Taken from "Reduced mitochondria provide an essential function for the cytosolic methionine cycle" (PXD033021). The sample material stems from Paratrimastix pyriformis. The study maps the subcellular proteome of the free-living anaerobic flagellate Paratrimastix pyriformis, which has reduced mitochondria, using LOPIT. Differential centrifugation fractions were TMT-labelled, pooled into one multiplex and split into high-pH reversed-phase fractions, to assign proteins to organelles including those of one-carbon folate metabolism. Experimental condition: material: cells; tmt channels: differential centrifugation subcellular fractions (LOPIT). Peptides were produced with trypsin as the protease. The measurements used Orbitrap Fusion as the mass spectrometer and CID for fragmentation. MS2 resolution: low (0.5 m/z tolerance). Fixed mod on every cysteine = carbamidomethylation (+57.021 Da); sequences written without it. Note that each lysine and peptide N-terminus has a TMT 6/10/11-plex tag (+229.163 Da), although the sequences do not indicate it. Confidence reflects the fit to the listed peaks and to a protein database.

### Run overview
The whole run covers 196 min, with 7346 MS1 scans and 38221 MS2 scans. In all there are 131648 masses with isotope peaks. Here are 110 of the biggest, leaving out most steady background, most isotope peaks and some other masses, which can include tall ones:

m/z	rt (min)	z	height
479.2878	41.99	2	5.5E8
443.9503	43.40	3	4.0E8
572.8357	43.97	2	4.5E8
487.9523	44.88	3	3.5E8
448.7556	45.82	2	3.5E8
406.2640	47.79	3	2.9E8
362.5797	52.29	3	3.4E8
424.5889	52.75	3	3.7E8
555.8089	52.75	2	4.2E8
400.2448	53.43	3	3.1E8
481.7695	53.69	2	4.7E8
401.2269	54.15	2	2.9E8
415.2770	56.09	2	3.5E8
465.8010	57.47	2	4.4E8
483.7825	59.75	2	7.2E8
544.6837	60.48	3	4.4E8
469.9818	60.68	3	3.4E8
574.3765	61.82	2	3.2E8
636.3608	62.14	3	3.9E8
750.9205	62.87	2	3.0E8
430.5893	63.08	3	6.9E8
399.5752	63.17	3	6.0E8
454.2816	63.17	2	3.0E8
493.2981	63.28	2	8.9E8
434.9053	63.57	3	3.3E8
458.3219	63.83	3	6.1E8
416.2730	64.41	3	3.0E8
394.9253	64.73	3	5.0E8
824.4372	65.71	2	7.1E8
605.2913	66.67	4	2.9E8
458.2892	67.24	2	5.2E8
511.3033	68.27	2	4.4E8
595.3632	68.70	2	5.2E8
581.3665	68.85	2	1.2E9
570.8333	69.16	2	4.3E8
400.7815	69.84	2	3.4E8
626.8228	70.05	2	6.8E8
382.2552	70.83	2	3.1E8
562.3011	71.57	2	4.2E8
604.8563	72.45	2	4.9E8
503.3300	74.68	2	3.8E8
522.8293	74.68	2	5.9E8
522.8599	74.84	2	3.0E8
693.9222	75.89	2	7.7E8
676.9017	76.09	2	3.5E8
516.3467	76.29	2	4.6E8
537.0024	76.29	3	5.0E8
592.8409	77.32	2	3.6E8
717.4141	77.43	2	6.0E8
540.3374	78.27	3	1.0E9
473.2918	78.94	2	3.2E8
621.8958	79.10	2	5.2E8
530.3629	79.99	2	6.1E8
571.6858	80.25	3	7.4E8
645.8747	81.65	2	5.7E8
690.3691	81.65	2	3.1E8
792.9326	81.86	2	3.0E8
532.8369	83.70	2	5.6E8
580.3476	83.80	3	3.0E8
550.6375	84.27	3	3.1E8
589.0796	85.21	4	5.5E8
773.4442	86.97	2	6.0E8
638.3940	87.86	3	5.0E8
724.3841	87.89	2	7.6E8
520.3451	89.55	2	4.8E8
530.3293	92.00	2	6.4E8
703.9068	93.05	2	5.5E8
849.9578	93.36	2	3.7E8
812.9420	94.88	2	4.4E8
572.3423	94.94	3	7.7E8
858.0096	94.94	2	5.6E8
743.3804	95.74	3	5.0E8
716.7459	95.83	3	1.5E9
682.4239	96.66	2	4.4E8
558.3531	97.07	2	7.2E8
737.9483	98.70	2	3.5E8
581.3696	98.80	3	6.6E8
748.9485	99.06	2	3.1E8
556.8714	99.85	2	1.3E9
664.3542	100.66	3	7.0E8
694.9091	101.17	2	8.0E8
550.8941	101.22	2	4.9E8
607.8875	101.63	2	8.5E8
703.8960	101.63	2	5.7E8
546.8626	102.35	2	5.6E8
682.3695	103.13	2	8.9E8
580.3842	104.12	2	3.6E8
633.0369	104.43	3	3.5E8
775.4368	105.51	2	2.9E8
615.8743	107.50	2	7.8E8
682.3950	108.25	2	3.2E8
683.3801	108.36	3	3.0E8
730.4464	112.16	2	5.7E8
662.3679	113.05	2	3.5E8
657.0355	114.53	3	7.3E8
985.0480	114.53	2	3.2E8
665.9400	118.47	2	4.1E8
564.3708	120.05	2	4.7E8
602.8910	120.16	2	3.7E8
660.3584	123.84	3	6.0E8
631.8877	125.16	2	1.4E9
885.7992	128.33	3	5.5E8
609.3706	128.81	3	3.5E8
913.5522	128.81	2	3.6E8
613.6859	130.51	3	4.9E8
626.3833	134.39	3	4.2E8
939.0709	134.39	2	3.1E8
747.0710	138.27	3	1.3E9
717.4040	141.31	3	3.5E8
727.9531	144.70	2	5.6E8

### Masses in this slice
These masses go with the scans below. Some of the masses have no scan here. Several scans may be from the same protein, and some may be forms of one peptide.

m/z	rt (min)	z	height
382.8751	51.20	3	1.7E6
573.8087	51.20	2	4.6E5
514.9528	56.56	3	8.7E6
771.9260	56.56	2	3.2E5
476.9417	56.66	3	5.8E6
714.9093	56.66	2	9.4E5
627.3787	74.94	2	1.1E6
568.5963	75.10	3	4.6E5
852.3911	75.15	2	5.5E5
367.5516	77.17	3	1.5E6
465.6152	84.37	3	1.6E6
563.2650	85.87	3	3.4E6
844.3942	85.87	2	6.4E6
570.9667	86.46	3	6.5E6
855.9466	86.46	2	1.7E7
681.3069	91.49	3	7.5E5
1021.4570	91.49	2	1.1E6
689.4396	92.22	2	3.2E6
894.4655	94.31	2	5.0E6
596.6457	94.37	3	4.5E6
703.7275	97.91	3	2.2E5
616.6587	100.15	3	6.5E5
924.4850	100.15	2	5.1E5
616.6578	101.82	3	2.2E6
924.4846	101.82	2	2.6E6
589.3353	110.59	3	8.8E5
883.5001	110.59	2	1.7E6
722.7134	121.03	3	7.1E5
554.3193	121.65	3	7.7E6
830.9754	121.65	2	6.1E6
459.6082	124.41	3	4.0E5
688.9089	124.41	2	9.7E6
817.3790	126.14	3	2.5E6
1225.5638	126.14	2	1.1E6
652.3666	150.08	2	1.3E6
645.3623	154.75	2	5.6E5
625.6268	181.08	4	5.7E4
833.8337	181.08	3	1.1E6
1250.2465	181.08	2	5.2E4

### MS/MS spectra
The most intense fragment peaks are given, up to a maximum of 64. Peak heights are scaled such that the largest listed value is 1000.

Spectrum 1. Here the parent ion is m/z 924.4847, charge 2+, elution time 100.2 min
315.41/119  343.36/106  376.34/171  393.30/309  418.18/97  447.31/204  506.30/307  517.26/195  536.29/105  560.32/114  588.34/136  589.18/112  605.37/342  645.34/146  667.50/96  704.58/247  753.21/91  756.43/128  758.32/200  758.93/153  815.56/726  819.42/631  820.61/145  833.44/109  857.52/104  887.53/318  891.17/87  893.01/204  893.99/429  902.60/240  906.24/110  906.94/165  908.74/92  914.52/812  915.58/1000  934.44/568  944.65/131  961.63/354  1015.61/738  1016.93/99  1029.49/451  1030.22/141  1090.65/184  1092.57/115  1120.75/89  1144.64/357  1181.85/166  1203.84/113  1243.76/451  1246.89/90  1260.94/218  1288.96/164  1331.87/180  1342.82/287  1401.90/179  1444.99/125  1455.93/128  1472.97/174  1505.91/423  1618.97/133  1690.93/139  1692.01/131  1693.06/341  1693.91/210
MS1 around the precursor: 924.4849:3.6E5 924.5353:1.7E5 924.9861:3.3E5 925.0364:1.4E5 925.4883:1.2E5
Matches:
1. YLVVDN[+0.9840]GTGYCK	0.99
From: Actin-related protein 2 (PAPYR_10373, A0ABQ8U604)
Annotated peaks:
915.58: parent-H2O++
914.52: y_6
819.42: b_5
934.44: b_6
1029.49: y_7
1243.76: y_9
1144.64: y_8
605.37: b_3
393.30: b_1
506.30: b_2
1342.82: y_10
704.58: b_4
1472.97: b_11
376.34: y_1
820.61: b_5 M+1
756.43: y_4
1455.93: y_11
1092.57: b_8
536.29: y_2
857.52: y_5

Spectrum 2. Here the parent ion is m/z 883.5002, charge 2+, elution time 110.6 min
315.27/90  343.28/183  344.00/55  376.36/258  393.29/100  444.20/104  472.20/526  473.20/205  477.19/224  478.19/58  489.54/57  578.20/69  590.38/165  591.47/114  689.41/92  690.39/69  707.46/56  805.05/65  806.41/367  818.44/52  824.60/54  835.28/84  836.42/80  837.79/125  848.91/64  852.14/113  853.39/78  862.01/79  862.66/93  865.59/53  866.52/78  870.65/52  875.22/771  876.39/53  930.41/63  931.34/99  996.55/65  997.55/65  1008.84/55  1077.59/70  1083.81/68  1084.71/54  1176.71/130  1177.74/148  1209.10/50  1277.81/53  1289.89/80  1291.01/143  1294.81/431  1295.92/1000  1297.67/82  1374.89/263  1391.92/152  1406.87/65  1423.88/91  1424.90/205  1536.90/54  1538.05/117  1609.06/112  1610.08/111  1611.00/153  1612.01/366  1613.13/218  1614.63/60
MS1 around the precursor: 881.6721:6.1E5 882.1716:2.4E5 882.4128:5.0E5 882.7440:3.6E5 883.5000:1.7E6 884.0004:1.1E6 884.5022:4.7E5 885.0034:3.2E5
Matches:
1. LEPNSCFVLTK	0.99
From: Acetyltransferase (PAPYR_2713, A0ABQ8URC8)
Annotated peaks:
472.20: b_2
1294.81: y_9
376.36: y_1
477.19: y_2
473.20: b_2 M+1
343.28: b_1
590.38: y_3
1176.71: b_8
444.20: a_2
689.41: y_4
1423.88: y_10
315.27: a_1
1289.89: b_9
1077.59: b_7
1083.81: y_7
996.55: y_6
1406.87: y_10-NH3
930.41: b_6
478.19: y_2 M+1
1084.71: y_7 M+1
1277.81: y_9-NH3
818.44: y_5-H2O

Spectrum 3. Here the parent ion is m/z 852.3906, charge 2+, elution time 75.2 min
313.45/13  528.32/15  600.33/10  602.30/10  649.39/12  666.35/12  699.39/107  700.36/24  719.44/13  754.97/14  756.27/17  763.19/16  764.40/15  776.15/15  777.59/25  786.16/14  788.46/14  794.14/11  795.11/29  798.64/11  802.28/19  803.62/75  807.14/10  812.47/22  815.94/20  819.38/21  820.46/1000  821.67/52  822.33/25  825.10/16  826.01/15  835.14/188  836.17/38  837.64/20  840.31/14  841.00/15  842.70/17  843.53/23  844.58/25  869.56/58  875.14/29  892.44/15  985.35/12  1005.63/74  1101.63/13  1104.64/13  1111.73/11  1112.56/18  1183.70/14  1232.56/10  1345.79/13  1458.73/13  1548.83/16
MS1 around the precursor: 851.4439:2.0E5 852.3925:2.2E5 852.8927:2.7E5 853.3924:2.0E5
Matches:
1. EIMCGYEAAQM[+15.9949]R	0.95
From: Actin-related protein 2 (PAPYR_10373, A0ABQ8U604)
Annotated peaks:
820.46: b_5
843.53: parent-H2O++

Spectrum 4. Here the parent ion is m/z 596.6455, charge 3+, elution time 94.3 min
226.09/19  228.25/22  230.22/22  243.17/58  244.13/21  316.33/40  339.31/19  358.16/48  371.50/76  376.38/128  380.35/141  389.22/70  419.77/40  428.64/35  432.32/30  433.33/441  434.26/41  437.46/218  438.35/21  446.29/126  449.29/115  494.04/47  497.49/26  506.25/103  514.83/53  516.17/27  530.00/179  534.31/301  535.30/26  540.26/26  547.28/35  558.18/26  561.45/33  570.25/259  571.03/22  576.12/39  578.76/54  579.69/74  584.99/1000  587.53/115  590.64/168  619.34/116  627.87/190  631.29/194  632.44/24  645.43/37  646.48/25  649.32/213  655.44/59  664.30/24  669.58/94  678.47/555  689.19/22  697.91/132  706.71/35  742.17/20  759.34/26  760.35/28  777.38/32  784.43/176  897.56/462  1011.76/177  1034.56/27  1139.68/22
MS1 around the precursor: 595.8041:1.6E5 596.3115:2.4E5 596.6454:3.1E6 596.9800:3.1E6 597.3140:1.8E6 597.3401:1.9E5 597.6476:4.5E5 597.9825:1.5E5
Matches:
1. YFDEINQDTGK	0.99
From: Eukaryotic peptide chain release factor subunit 1 (PAPYR_376, A0ABQ8UVJ1)
Annotated peaks:
678.47: b_9++
897.56: b_5
433.33: y_2
534.31: y_3
570.25: b_7++
437.46: y_6-H2O++
649.32: y_4
631.29: y_4-H2O
627.87: b_8++
1011.76: b_6
784.43: b_4
590.64: parent-H2O+++
380.35: y_5-H2O++
697.91: b_10-H2O++
376.38: y_1
446.29: y_6++
449.29: b_5++
506.25: b_6++
669.58: b_9-H2O++
389.22: y_5++
655.44: b_3
434.26: y_2 M+1
777.38: y_5
535.30: y_3 M+1
540.26: b_2
1139.68: b_7

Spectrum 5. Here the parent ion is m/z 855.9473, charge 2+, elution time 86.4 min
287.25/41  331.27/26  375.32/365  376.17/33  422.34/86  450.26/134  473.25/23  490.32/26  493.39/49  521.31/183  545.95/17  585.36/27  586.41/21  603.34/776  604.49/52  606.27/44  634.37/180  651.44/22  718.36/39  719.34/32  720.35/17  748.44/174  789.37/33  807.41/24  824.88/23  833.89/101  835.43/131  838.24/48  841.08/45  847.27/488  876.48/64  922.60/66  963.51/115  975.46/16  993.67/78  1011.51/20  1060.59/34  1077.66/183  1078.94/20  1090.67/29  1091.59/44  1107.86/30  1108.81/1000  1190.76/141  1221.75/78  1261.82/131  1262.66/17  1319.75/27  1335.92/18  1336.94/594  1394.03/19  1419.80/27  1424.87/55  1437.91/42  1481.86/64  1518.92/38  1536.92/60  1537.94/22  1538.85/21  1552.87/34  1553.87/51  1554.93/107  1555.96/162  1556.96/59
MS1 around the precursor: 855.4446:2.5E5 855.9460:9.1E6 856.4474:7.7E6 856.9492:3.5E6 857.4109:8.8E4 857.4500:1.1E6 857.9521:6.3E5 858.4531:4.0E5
Matches:
1. GYALNSSADLDTVR	0.99
From: Actin-related protein 2 (PAPYR_10373, A0ABQ8U604)
Annotated peaks:
1108.81: b_9
603.34: y_5
1336.94: b_11
847.27: parent-H2O++
375.32: y_3
521.31: b_3
1077.66: y_10
634.37: b_4
748.44: b_5
1190.76: y_11
450.26: b_2
835.43: b_6
1261.82: y_12
963.51: y_9
422.34: a_2
1221.75: b_10
993.67: b_8
922.60: b_7
876.48: y_8
1536.92: b_13
1424.87: y_13
604.49: y_5 M+1
493.39: a_3
1091.59: b_9-NH3
1437.91: b_12
287.25: b_1
718.36: y_6
1518.92: b_13-H2O
1060.59: y_10-NH3
376.17: y_3 M+1
789.37: y_7
1090.67: b_9-H2O
585.36: y_5-H2O
1319.75: b_11-NH3
1419.80: b_12-H2O
490.32: y_4
807.41: a_6
1537.94: b_13 M+1
1262.66: y_12 M+1

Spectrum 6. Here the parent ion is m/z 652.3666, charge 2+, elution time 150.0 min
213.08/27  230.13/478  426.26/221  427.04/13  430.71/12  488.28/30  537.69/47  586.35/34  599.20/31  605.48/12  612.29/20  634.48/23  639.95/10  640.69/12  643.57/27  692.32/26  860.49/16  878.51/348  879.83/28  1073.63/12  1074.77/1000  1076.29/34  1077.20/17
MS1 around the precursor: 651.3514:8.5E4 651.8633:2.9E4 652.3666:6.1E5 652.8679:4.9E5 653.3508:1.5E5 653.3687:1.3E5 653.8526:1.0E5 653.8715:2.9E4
Matches:
1. VYLSWPVPN	0.99
From: N-acetylglucosamine-1-phosphotransferase subunits alpha/beta (PAPYR_7031, A0ABQ8UGE0)
Annotated peaks:
1074.77: b_7
230.13: y_2
878.51: b_5
426.26: y_4
643.57: parent-H2O++
213.08: y_2-NH3
692.32: b_4
860.49: b_5-H2O
605.48: b_3

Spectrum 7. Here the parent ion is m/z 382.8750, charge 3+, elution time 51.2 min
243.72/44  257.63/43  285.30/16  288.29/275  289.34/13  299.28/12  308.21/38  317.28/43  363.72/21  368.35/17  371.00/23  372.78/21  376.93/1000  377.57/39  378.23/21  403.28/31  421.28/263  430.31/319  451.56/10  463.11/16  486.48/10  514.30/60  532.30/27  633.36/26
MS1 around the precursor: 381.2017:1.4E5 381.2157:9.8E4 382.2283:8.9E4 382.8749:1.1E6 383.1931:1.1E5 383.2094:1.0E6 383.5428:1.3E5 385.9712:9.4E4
Matches:
1. FHTEDLR	0.99
From: Eukaryotic peptide chain release factor subunit 1 (PAPYR_376, A0ABQ8UVJ1)
Annotated peaks:
376.93: parent-H2O+++
430.31: b_5++
288.29: y_2
421.28: b_5-H2O++
514.30: b_2
317.28: y_5++
403.28: y_3
532.30: y_4
633.36: y_5
363.72: b_4-H2O++
372.78: b_4++

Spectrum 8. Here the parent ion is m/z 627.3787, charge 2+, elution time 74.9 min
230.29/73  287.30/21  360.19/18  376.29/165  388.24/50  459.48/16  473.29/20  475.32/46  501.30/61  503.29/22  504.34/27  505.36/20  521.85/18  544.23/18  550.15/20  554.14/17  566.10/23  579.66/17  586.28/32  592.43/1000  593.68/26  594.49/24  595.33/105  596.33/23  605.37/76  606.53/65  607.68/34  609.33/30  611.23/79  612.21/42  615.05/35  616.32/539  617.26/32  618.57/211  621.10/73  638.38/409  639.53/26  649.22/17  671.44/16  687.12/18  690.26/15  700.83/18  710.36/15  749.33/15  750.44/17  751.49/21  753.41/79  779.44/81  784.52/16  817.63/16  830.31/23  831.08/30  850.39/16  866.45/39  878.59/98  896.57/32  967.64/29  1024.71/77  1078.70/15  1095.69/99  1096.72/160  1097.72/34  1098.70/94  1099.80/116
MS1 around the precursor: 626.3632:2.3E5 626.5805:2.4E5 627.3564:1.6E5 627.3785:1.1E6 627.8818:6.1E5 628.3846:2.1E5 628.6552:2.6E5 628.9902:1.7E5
Matches:
1. GTIDYVK	0.99
From: EF-hand domain-containing protein (PAPYR_11754, A0ABQ8U368)
Annotated peaks:
616.32: b_4
638.38: y_3
618.57: parent-H2O++
376.29: y_1
878.59: b_6
779.44: b_5
753.41: y_4
501.30: b_3
388.24: b_2
475.32: y_2
866.45: y_5
617.26: b_4 M+1
967.64: y_6
639.53: y_3 M+1
287.30: b_1
751.49: a_5

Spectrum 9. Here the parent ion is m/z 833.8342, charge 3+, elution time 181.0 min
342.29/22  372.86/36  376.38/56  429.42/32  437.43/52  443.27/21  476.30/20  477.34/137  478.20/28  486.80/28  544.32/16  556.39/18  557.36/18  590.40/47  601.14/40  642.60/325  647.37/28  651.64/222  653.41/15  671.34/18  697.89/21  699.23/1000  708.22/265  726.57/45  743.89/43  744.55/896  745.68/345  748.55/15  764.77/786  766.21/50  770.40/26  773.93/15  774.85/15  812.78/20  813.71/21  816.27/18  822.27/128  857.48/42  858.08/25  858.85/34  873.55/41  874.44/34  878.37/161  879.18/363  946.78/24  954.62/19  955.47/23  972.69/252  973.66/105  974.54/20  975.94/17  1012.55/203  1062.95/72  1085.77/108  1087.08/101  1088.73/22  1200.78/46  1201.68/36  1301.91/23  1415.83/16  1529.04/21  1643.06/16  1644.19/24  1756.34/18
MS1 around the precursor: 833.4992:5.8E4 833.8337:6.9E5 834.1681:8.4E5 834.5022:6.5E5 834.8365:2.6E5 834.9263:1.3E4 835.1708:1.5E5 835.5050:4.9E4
Matches:
1. VFSPNVVDLTLIDLPGLTK	0.99
From: dynamin GTPase (PAPYR_3413, A0ABQ8UNK2)
Annotated peaks:
699.23: b_11-H2O++
744.55: y_5
764.77: y_12++ or b_12++
745.68: y_5 M+1
642.60: b_10-H2O++
708.22: b_11++
972.69: y_7 or b_7
651.64: b_10++
1012.55: y_17++ or b_17++
878.37: b_14++
477.34: y_2
822.27: b_13++
1085.77: y_8
1062.95: b_18++
376.38: y_1
590.40: y_3
1200.78: b_9
726.57: y_5-H2O
873.55: b_6
601.14: b_9++
1201.68: b_9 M+1
372.86: y_5++
429.42: y_6++
647.37: y_4
478.20: y_2 M+1
946.78: b_16-H2O++
1301.91: b_10
1643.06: b_13

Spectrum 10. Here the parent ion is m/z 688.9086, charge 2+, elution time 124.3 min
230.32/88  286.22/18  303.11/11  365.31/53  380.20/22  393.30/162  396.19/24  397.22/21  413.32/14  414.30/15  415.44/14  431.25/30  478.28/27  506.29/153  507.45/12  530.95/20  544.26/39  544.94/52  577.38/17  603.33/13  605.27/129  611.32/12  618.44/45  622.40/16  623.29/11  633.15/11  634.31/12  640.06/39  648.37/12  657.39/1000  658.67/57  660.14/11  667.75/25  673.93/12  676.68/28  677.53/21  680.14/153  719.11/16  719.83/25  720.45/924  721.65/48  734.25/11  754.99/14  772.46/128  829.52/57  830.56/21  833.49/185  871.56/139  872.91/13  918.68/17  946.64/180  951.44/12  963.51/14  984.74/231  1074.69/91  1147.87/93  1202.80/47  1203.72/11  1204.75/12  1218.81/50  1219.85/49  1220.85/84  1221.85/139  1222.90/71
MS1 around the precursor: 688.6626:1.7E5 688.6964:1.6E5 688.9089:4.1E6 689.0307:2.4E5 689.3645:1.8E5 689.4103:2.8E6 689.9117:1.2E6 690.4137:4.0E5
Matches:
1. YLVDLLQQR	0.99
From: Actin-related protein 2 (PAPYR_10373, A0ABQ8U604)
Annotated peaks:
657.39: y_5
720.45: b_4
984.74: y_8
833.49: b_5
946.64: b_6
393.30: b_1
680.14: parent-H2O++
506.29: b_2
871.56: y_7
605.27: b_3
772.46: y_6
1074.69: b_7
365.31: a_1
1202.80: b_8
544.26: y_4
431.25: y_3
478.28: a_2
507.45: b_2 M+1
1203.72: b_8 M+1

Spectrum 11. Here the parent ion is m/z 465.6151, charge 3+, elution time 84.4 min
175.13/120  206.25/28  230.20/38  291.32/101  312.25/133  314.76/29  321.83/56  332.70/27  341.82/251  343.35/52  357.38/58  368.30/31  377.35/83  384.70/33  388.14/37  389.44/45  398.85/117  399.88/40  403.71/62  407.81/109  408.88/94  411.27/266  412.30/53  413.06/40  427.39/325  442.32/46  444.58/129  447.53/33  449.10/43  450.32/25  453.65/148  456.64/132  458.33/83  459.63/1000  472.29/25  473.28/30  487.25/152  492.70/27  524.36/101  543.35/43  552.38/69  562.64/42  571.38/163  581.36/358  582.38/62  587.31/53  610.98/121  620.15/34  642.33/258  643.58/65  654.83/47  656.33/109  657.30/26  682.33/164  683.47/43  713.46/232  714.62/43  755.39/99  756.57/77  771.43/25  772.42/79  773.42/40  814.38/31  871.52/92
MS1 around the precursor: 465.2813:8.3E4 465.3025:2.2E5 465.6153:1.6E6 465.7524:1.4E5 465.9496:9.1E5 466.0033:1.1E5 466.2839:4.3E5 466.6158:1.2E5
Matches:
1. IVEAATGLVHR	0.99
From: dynamin GTPase (PAPYR_3413, A0ABQ8UNK2)
Annotated peaks:
459.63: parent-H2O+++
581.36: y_5
427.39: b_7-H2O++
411.27: y_3
642.33: b_4
341.82: y_6++
713.46: b_5
682.33: y_6
571.38: b_3
312.25: y_2
610.98: b_10++
175.13: y_1
398.85: b_6-H2O++
407.81: b_6++
291.32: y_5++
524.36: y_4
871.52: b_7
377.35: y_7++
582.38: y_5 M+1
357.38: b_5++
412.30: y_3 M+1
343.35: b_1
442.32: b_2
543.35: a_3
683.47: y_6 M+1
714.62: b_5 M+1

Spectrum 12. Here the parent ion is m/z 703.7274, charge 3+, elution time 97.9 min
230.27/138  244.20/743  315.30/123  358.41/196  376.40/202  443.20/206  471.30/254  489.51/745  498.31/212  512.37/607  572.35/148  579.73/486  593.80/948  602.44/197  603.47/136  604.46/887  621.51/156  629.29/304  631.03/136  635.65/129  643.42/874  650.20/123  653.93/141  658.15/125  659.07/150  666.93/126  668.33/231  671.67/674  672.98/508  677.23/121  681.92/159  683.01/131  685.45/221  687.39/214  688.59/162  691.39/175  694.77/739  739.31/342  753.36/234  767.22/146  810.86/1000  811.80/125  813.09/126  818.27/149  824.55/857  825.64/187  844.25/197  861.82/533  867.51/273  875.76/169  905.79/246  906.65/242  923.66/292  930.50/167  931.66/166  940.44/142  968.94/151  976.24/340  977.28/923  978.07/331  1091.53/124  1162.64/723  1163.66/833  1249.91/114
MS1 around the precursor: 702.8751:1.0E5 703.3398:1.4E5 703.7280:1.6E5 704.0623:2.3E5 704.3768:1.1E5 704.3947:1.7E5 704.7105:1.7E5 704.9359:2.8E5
Matches:
1. EKFCYVGYDLK	0.99
From: Actin-related protein 2 (PAPYR_10373, A0ABQ8U604)
Annotated peaks:
810.86: b_9++
593.80: b_5++
604.46: y_3
643.42: b_6++
824.55: y_5
489.51: y_2
512.37: b_4++
923.66: y_6
753.36: b_8++
376.40: y_1
358.41: y_1-H2O
825.64: y_5 M+1

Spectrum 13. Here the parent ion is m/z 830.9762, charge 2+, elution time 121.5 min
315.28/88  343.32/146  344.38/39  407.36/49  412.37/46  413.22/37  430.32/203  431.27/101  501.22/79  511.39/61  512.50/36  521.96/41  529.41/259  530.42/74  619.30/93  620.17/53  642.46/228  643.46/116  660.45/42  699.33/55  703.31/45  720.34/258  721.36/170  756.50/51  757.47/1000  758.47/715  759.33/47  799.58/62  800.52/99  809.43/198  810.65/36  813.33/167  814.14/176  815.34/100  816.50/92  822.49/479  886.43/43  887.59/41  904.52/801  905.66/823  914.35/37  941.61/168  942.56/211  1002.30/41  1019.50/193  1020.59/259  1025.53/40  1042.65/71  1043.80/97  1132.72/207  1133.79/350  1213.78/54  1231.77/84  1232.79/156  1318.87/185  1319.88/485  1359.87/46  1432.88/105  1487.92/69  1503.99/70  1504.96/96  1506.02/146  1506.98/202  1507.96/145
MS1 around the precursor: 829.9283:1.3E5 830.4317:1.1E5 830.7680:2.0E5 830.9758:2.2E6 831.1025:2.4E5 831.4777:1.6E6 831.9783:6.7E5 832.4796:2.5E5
Matches:
1. LSVLDAITSTQQR	0.99
From: Eukaryotic peptide chain release factor subunit 1 (PAPYR_376, A0ABQ8UVJ1)
Annotated peaks:
757.47: b_5
904.52: y_8
529.41: b_3
720.34: y_6
642.46: b_4
1132.72: y_10
430.32: b_2
1019.50: y_9
1318.87: y_12
941.61: b_7
343.32: b_1
643.46: b_4 M+1
431.27: y_3
800.52: a_6
619.30: y_5
315.28: a_1
1231.77: y_11
530.42: b_3 M+1
1042.65: b_8
511.39: b_3-H2O
412.37: b_2-H2O
703.31: y_6-NH3
886.43: y_8-H2O

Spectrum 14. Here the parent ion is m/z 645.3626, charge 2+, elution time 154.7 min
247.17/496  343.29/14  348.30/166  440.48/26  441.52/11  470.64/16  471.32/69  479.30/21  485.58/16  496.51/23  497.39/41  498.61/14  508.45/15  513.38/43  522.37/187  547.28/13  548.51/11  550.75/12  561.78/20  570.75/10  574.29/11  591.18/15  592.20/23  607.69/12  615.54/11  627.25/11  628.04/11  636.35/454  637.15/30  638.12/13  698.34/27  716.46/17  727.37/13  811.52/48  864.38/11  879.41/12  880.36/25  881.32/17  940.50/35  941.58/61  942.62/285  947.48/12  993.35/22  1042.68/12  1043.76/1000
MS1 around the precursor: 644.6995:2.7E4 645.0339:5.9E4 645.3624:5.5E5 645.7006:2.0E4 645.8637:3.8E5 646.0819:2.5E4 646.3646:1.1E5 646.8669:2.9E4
Matches:
1. LGLGQLMTPM	0.99
From: dynamin GTPase (PAPYR_3413, A0ABQ8UNK2)
Annotated peaks:
1043.76: b_8
247.17: y_2
636.35: parent-H2O++
942.62: b_7
348.30: y_3
811.52: b_6
513.38: b_3
698.34: b_5
592.20: y_5
479.30: y_4

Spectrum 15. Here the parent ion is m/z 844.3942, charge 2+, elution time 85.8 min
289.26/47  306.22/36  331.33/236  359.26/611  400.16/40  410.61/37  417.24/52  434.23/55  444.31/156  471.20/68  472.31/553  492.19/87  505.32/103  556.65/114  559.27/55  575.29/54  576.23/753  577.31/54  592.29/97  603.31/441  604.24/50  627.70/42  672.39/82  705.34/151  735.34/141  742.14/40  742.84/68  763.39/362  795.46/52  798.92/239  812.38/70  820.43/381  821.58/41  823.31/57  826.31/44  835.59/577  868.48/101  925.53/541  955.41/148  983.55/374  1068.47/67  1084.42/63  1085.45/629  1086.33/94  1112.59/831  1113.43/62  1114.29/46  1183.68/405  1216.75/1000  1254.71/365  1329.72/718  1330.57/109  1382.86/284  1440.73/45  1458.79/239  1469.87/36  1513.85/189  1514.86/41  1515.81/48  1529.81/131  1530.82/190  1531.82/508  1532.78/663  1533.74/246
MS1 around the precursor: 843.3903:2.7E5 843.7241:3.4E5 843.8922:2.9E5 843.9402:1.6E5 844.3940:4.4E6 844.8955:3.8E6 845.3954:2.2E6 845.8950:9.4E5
Matches:
1. EIMCGYEAAQMR	0.99
From: Actin-related protein 2 (PAPYR_10373, A0ABQ8U604)
Annotated peaks:
1216.75: y_10
1112.59: b_7
576.23: y_5
1329.72: y_11
1085.45: y_9
359.26: b_1
835.59: parent-H2O++
472.31: b_2
925.53: y_8
603.31: b_3
1183.68: b_8
820.43: b_5
983.55: b_6
1254.71: b_9
763.39: b_4
1382.86: b_10
331.33: a_1
1513.85: b_11
444.31: a_2
705.34: y_6
735.34: a_4
1330.57: y_11 M+1
505.32: y_4
868.48: y_7
1086.33: y_9 M+1
1068.47: y_9-NH3
1113.43: b_7 M+1
559.27: y_5-NH3
434.23: y_3
577.31: y_5 M+1
575.29: a_3
417.24: y_3-NH3
604.24: b_3 M+1
289.26: y_2-NH3
821.58: b_5 M+1
1514.86: b_11 M+1
306.22: y_2

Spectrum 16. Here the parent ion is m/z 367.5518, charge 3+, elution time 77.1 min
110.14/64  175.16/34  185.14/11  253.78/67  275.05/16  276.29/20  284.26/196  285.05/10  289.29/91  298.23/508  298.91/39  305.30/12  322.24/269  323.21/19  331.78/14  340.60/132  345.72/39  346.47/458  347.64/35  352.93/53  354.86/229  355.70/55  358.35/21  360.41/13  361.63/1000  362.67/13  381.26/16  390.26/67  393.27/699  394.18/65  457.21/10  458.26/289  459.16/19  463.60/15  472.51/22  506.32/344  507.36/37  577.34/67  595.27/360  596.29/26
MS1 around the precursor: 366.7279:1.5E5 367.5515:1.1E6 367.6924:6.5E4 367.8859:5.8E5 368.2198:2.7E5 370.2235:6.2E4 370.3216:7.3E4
Matches:
1. LDHLAFR	0.99
From: N-acetylglucosamine-1-phosphotransferase subunits alpha/beta (PAPYR_7031, A0ABQ8UGE0)
Annotated peaks:
361.63: parent-H2O+++
393.27: y_3
298.23: b_3++
595.27: b_3
506.32: y_4
458.26: b_2
322.24: y_2
354.86: b_4++
289.29: b_3-H2O++
390.26: b_5++
577.34: b_3-H2O
394.18: y_3 M+1
110.14: imm(H)
345.72: b_4-H2O++
507.36: y_4 M+1
175.16: y_1
596.29: b_3 M+1
459.16: b_2 M+1

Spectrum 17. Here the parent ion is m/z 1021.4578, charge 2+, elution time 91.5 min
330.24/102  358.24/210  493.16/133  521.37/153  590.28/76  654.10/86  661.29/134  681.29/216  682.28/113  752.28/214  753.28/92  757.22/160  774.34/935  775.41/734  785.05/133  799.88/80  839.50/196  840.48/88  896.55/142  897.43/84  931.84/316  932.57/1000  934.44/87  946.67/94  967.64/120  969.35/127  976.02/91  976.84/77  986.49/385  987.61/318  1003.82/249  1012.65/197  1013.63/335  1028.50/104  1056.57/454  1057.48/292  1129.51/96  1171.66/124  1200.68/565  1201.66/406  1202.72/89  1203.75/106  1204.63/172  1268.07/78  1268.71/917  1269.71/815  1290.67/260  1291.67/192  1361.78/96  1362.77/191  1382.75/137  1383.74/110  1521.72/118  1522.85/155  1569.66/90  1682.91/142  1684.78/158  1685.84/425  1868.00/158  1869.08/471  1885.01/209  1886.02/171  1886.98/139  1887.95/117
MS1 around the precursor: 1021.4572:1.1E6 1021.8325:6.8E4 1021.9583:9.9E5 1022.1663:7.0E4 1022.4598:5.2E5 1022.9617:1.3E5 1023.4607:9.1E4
Matches:
1. QYCASGCPDNWLADR	0.99
From: N-acetylglucosamine-1-phosphotransferase subunits alpha/beta (PAPYR_7031, A0ABQ8UGE0)
Annotated peaks:
774.34: y_6
1268.71: b_9
1269.71: b_9 M+1
1056.57: b_7
986.49: y_8
1057.48: b_7 M+1
1290.67: y_11
681.29: b_3
752.28: b_4
358.24: b_1
1012.65: parent-H2O++
839.50: b_5
1291.67: y_11 M+1
1684.78: y_14
1868.00: b_14
521.37: b_2
896.55: b_6
1382.75: b_10
493.16: a_2
1521.72: y_13
682.28: b_3 M+1
1383.74: b_10 M+1
1203.75: y_10
1028.50: a_7
330.24: a_1
1129.51: y_9-NH3
1361.78: y_12
753.28: b_4 M+1
840.48: b_5 M+1
897.43: b_6 M+1

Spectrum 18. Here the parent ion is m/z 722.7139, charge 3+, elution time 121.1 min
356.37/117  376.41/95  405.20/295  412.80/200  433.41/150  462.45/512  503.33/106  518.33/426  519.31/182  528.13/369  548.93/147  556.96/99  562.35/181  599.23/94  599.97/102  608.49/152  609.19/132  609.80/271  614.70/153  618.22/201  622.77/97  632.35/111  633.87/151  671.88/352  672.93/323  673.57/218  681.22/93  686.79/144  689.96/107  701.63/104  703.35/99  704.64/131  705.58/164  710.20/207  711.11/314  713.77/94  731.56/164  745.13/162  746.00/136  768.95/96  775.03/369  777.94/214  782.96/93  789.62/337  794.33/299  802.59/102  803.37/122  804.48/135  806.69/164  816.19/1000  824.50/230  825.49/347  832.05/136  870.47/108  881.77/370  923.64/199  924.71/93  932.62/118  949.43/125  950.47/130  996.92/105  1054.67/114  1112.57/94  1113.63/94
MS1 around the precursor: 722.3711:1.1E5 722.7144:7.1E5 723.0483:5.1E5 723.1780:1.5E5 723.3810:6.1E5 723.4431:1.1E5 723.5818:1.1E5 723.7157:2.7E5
Matches:
1. VPNNGLVMYCGTILTER	0.99
From: Eukaryotic peptide chain release factor subunit 1 (PAPYR_376, A0ABQ8UVJ1)
Annotated peaks:
816.19: b_13-H2O++
462.45: b_7++
518.33: y_4
881.77: b_14++
528.13: b_8++
671.88: y_11++
789.62: y_7
405.20: y_3
824.50: b_6
923.64: b_7
519.31: y_4 M+1
949.43: y_8
1054.67: b_8
556.96: y_9++
1112.57: y_9
924.71: b_7 M+1

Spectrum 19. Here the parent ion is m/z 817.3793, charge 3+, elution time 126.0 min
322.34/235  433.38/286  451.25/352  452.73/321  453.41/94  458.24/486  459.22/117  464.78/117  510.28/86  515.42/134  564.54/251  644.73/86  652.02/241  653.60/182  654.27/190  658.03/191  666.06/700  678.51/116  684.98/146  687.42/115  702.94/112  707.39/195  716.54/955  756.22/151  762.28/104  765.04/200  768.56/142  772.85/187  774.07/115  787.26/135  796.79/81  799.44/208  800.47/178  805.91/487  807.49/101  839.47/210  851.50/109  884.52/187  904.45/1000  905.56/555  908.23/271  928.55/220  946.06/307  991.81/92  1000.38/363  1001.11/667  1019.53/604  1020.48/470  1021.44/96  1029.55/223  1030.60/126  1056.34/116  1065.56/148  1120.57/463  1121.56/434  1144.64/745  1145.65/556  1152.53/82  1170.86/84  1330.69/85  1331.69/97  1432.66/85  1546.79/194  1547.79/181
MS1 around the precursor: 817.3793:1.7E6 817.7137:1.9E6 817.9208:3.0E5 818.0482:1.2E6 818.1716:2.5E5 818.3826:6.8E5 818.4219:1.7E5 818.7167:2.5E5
Matches:
1. EVPEDETDWTDPENLEFR	0.99
From: dynamin GTPase (PAPYR_3413, A0ABQ8UNK2)
Annotated peaks:
904.45: y_7
716.54: b_10++
1144.64: b_8
666.06: b_9++
1019.53: y_8
1145.65: b_8 M+1
905.56: y_7 M+1
458.24: b_2
1020.48: y_8 M+1
1120.57: y_9
1000.38: b_15++
451.25: y_3
452.73: y_7++
564.54: y_4
322.34: y_2
1029.55: b_7
928.55: b_6
799.44: b_5
765.04: b_11-H2O++
707.39: b_10-H2O++
1546.79: b_11
654.27: y_10++
1547.79: b_11 M+1
1030.60: b_7 M+1
459.22: b_2 M+1
678.51: y_5
762.28: y_12++
807.49: y_6
510.28: y_8++
1330.69: b_9

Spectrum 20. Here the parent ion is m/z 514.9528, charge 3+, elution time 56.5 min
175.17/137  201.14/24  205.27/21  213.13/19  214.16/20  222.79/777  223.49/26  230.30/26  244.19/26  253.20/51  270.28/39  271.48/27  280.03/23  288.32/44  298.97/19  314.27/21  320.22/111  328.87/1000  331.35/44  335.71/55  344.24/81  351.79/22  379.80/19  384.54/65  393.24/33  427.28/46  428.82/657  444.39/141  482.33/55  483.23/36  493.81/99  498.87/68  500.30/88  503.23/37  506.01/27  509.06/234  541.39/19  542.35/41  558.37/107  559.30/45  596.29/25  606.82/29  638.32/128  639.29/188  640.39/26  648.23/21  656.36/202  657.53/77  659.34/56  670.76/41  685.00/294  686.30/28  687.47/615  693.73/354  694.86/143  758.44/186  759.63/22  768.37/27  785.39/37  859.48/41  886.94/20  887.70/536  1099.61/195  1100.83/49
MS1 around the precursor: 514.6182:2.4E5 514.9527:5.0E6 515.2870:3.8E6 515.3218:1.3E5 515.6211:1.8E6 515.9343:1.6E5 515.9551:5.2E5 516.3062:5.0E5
Matches:
1. TINEAEPDLRR	0.99
From: Actin-related protein 2 (PAPYR_10373, A0ABQ8U604)
Annotated peaks:
328.87: y_5++
222.79: y_3++ or b_2++
428.82: y_7++
687.47: b_4
887.70: b_6
685.00: b_10++
509.06: parent-H2O+++
656.36: y_5
1099.61: y_9 or b_8
758.44: b_5
444.39: y_3 or b_2
175.17: y_1
558.37: b_3
344.24: b_4++
657.53: y_5 M+1
785.39: y_6
393.24: y_6++
759.63: b_5 M+1
314.27: y_2-NH3

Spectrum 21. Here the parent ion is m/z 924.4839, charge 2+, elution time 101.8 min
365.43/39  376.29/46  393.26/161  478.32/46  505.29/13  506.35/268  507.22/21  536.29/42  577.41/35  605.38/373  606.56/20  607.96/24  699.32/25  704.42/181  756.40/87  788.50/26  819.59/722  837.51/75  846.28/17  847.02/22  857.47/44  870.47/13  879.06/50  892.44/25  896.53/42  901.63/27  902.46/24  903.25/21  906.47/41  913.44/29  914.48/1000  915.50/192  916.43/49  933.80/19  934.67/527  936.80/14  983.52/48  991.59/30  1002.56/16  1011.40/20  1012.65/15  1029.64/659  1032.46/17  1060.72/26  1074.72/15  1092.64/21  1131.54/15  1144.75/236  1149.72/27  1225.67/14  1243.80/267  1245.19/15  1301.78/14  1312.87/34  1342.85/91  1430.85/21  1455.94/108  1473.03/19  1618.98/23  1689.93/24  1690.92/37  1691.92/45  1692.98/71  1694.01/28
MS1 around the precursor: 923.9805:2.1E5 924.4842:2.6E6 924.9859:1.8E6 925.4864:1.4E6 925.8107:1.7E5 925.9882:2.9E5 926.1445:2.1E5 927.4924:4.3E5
Same precursor as scan 1, but 2 min later. The peaks in common include that scan's y_4, y_5, y_6, y_7, y_8, y_9, y_10 and y_11.
Matches:
1. YLVVDN[+0.9840]GTGYCK	0.99
From: Actin-related protein 2 (PAPYR_10373, A0ABQ8U604)
Annotated peaks:
914.48: y_6
819.59: b_5
1029.64: y_7
934.67: b_6
605.38: b_3
506.35: b_2
1243.80: y_9
1144.75: y_8
704.42: b_4
393.26: b_1
1455.94: y_11
1342.85: y_10
756.40: y_4
478.32: a_2
376.29: y_1
857.47: y_5
536.29: y_2
896.53: y_6-H2O
906.47: a_6
365.43: a_1
577.41: a_3
1312.87: b_10
991.59: b_7
1149.72: b_9
699.32: y_3
1092.64: b_8
507.22: b_2 M+1
606.56: b_3 M+1

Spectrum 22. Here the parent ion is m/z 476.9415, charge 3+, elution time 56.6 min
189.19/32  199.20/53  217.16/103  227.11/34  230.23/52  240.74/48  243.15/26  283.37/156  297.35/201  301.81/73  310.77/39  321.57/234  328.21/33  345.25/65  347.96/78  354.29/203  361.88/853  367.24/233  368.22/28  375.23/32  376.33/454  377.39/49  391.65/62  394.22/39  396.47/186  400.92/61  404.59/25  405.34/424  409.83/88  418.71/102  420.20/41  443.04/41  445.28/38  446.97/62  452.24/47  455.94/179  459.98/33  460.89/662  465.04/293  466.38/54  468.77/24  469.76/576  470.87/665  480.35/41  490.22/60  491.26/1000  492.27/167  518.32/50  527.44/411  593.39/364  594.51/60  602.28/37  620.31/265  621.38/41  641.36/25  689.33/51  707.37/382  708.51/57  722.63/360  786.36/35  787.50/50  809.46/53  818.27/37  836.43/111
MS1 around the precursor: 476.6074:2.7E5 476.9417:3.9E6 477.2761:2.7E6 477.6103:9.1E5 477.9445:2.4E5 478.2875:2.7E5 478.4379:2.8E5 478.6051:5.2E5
Matches:
1. HLLESEDK	0.99
From: Eukaryotic peptide chain release factor subunit 1 (PAPYR_376, A0ABQ8UVJ1)
Annotated peaks:
491.26: y_2
361.88: b_4++
470.87: parent-H2O+++
460.89: b_6-H2O++
469.76: b_6++
376.33: y_1
405.34: b_5++
527.44: b_7++
707.37: y_4
593.39: b_3
620.31: y_3
367.24: b_1
354.29: y_4++
297.35: b_3++
396.47: b_5-H2O++
492.27: y_2 M+1
836.43: y_5
418.71: y_5++
409.83: y_5-H2O++
594.51: b_3 M+1
708.51: y_4 M+1
809.46: b_5
377.39: y_1 M+1
621.38: y_3 M+1
480.35: b_2
368.22: b_1 M+1

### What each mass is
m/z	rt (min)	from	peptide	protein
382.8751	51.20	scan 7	FHTEDLR	Eukaryotic peptide chain release factor subunit 1 (A0ABQ8UVJ1)
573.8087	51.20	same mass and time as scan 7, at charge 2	FHTEDLR	Eukaryotic peptide chain release factor subunit 1 (A0ABQ8UVJ1)
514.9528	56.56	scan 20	TINEAEPDLRR	Actin-related protein 2 (A0ABQ8U604)
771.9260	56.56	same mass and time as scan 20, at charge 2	TINEAEPDLRR	Actin-related protein 2 (A0ABQ8U604)
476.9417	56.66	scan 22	HLLESEDK	Eukaryotic peptide chain release factor subunit 1 (A0ABQ8UVJ1)
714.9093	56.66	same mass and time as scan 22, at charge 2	HLLESEDK	Eukaryotic peptide chain release factor subunit 1 (A0ABQ8UVJ1)
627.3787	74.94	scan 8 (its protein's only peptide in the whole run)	GTIDYVK	EF-hand domain-containing protein (A0ABQ8U368) (rests on one peptide)
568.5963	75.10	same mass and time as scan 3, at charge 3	EIMCGYEAAQM[+15.9949]R	Actin-related protein 2 (A0ABQ8U604)
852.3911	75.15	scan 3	EIMCGYEAAQM[+15.9949]R	Actin-related protein 2 (A0ABQ8U604)
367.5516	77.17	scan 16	LDHLAFR	N-acetylglucosamine-1-phosphotransferase subunits alpha/beta (A0ABQ8UGE0)
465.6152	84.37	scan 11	IVEAATGLVHR	dynamin GTPase (A0ABQ8UNK2)
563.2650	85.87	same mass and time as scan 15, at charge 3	EIMCGYEAAQMR	Actin-related protein 2 (A0ABQ8U604)
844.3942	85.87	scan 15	EIMCGYEAAQMR	Actin-related protein 2 (A0ABQ8U604)
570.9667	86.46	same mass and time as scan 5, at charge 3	GYALNSSADLDTVR	Actin-related protein 2 (A0ABQ8U604)
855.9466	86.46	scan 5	GYALNSSADLDTVR	Actin-related protein 2 (A0ABQ8U604)
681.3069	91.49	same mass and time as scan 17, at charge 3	QYCASGCPDNWLADR	N-acetylglucosamine-1-phosphotransferase subunits alpha/beta (A0ABQ8UGE0)
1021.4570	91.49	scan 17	QYCASGCPDNWLADR	N-acetylglucosamine-1-phosphotransferase subunits alpha/beta (A0ABQ8UGE0)
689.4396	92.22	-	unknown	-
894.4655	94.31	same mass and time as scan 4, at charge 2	YFDEINQDTGK	Eukaryotic peptide chain release factor subunit 1 (A0ABQ8UVJ1)
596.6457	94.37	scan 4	YFDEINQDTGK	Eukaryotic peptide chain release factor subunit 1 (A0ABQ8UVJ1)
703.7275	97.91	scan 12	EKFCYVGYDLK	Actin-related protein 2 (A0ABQ8U604)
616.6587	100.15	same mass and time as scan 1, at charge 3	YLVVDN[+0.9840]GTGYCK	Actin-related protein 2 (A0ABQ8U604)
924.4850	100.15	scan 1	YLVVDN[+0.9840]GTGYCK	Actin-related protein 2 (A0ABQ8U604)
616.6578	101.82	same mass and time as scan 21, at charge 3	YLVVDN[+0.9840]GTGYCK	Actin-related protein 2 (A0ABQ8U604)
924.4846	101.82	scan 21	YLVVDN[+0.9840]GTGYCK	Actin-related protein 2 (A0ABQ8U604)
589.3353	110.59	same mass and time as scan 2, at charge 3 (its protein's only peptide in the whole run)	LEPNSCFVLTK	Acetyltransferase (A0ABQ8URC8) (rests on one peptide)
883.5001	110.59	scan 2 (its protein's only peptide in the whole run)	LEPNSCFVLTK	Acetyltransferase (A0ABQ8URC8) (rests on one peptide)
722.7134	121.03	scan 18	VPNNGLVMYCGTILTER	Eukaryotic peptide chain release factor subunit 1 (A0ABQ8UVJ1)
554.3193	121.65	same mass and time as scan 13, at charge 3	LSVLDAITSTQQR	Eukaryotic peptide chain release factor subunit 1 (A0ABQ8UVJ1)
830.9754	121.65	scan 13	LSVLDAITSTQQR	Eukaryotic peptide chain release factor subunit 1 (A0ABQ8UVJ1)
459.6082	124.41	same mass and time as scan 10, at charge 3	YLVDLLQQR	Actin-related protein 2 (A0ABQ8U604)
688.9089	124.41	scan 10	YLVDLLQQR	Actin-related protein 2 (A0ABQ8U604)
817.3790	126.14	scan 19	EVPEDETDWTDPENLEFR	dynamin GTPase (A0ABQ8UNK2)
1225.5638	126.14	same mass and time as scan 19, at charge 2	EVPEDETDWTDPENLEFR	dynamin GTPase (A0ABQ8UNK2)
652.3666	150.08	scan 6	VYLSWPVPN	N-acetylglucosamine-1-phosphotransferase subunits alpha/beta (A0ABQ8UGE0)
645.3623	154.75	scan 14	LGLGQLMTPM	dynamin GTPase (A0ABQ8UNK2)
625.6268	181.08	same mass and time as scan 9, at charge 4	VFSPNVVDLTLIDLPGLTK	dynamin GTPase (A0ABQ8UNK2)
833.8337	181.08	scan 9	VFSPNVVDLTLIDLPGLTK	dynamin GTPase (A0ABQ8UNK2)
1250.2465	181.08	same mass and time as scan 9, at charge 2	VFSPNVVDLTLIDLPGLTK	dynamin GTPase (A0ABQ8UNK2)

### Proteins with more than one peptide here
- Scans 1, 3, 5, 10, 12, 15, 20 and 21: 6 peptides of Actin-related protein 2 (PAPYR_10373, A0ABQ8U604). These scans cover residues 22-33, 68-79, 204-226, 230-240 and 297-307 of its 399 residues.
- Scans 4, 7, 13, 18 and 22: 5 peptides of Eukaryotic peptide chain release factor subunit 1 (PAPYR_376, A0ABQ8UVJ1). These scans cover residues 93-105, 112-128, 154-168 and 313-323 of its 546 residues.
- Scans 6, 16 and 17: 3 peptides of N-acetylglucosamine-1-phosphotransferase subunits alpha/beta (PAPYR_7031, A0ABQ8UGE0). These scans cover residues 234-242, 302-316 and 906-912 of its 1119 residues.
- Scans 9, 11, 14 and 19: 4 peptides of dynamin GTPase (PAPYR_3413, A0ABQ8UNK2). These scans cover residues 189-207, 513-522, 557-567 and 673-690 of its 834 residues.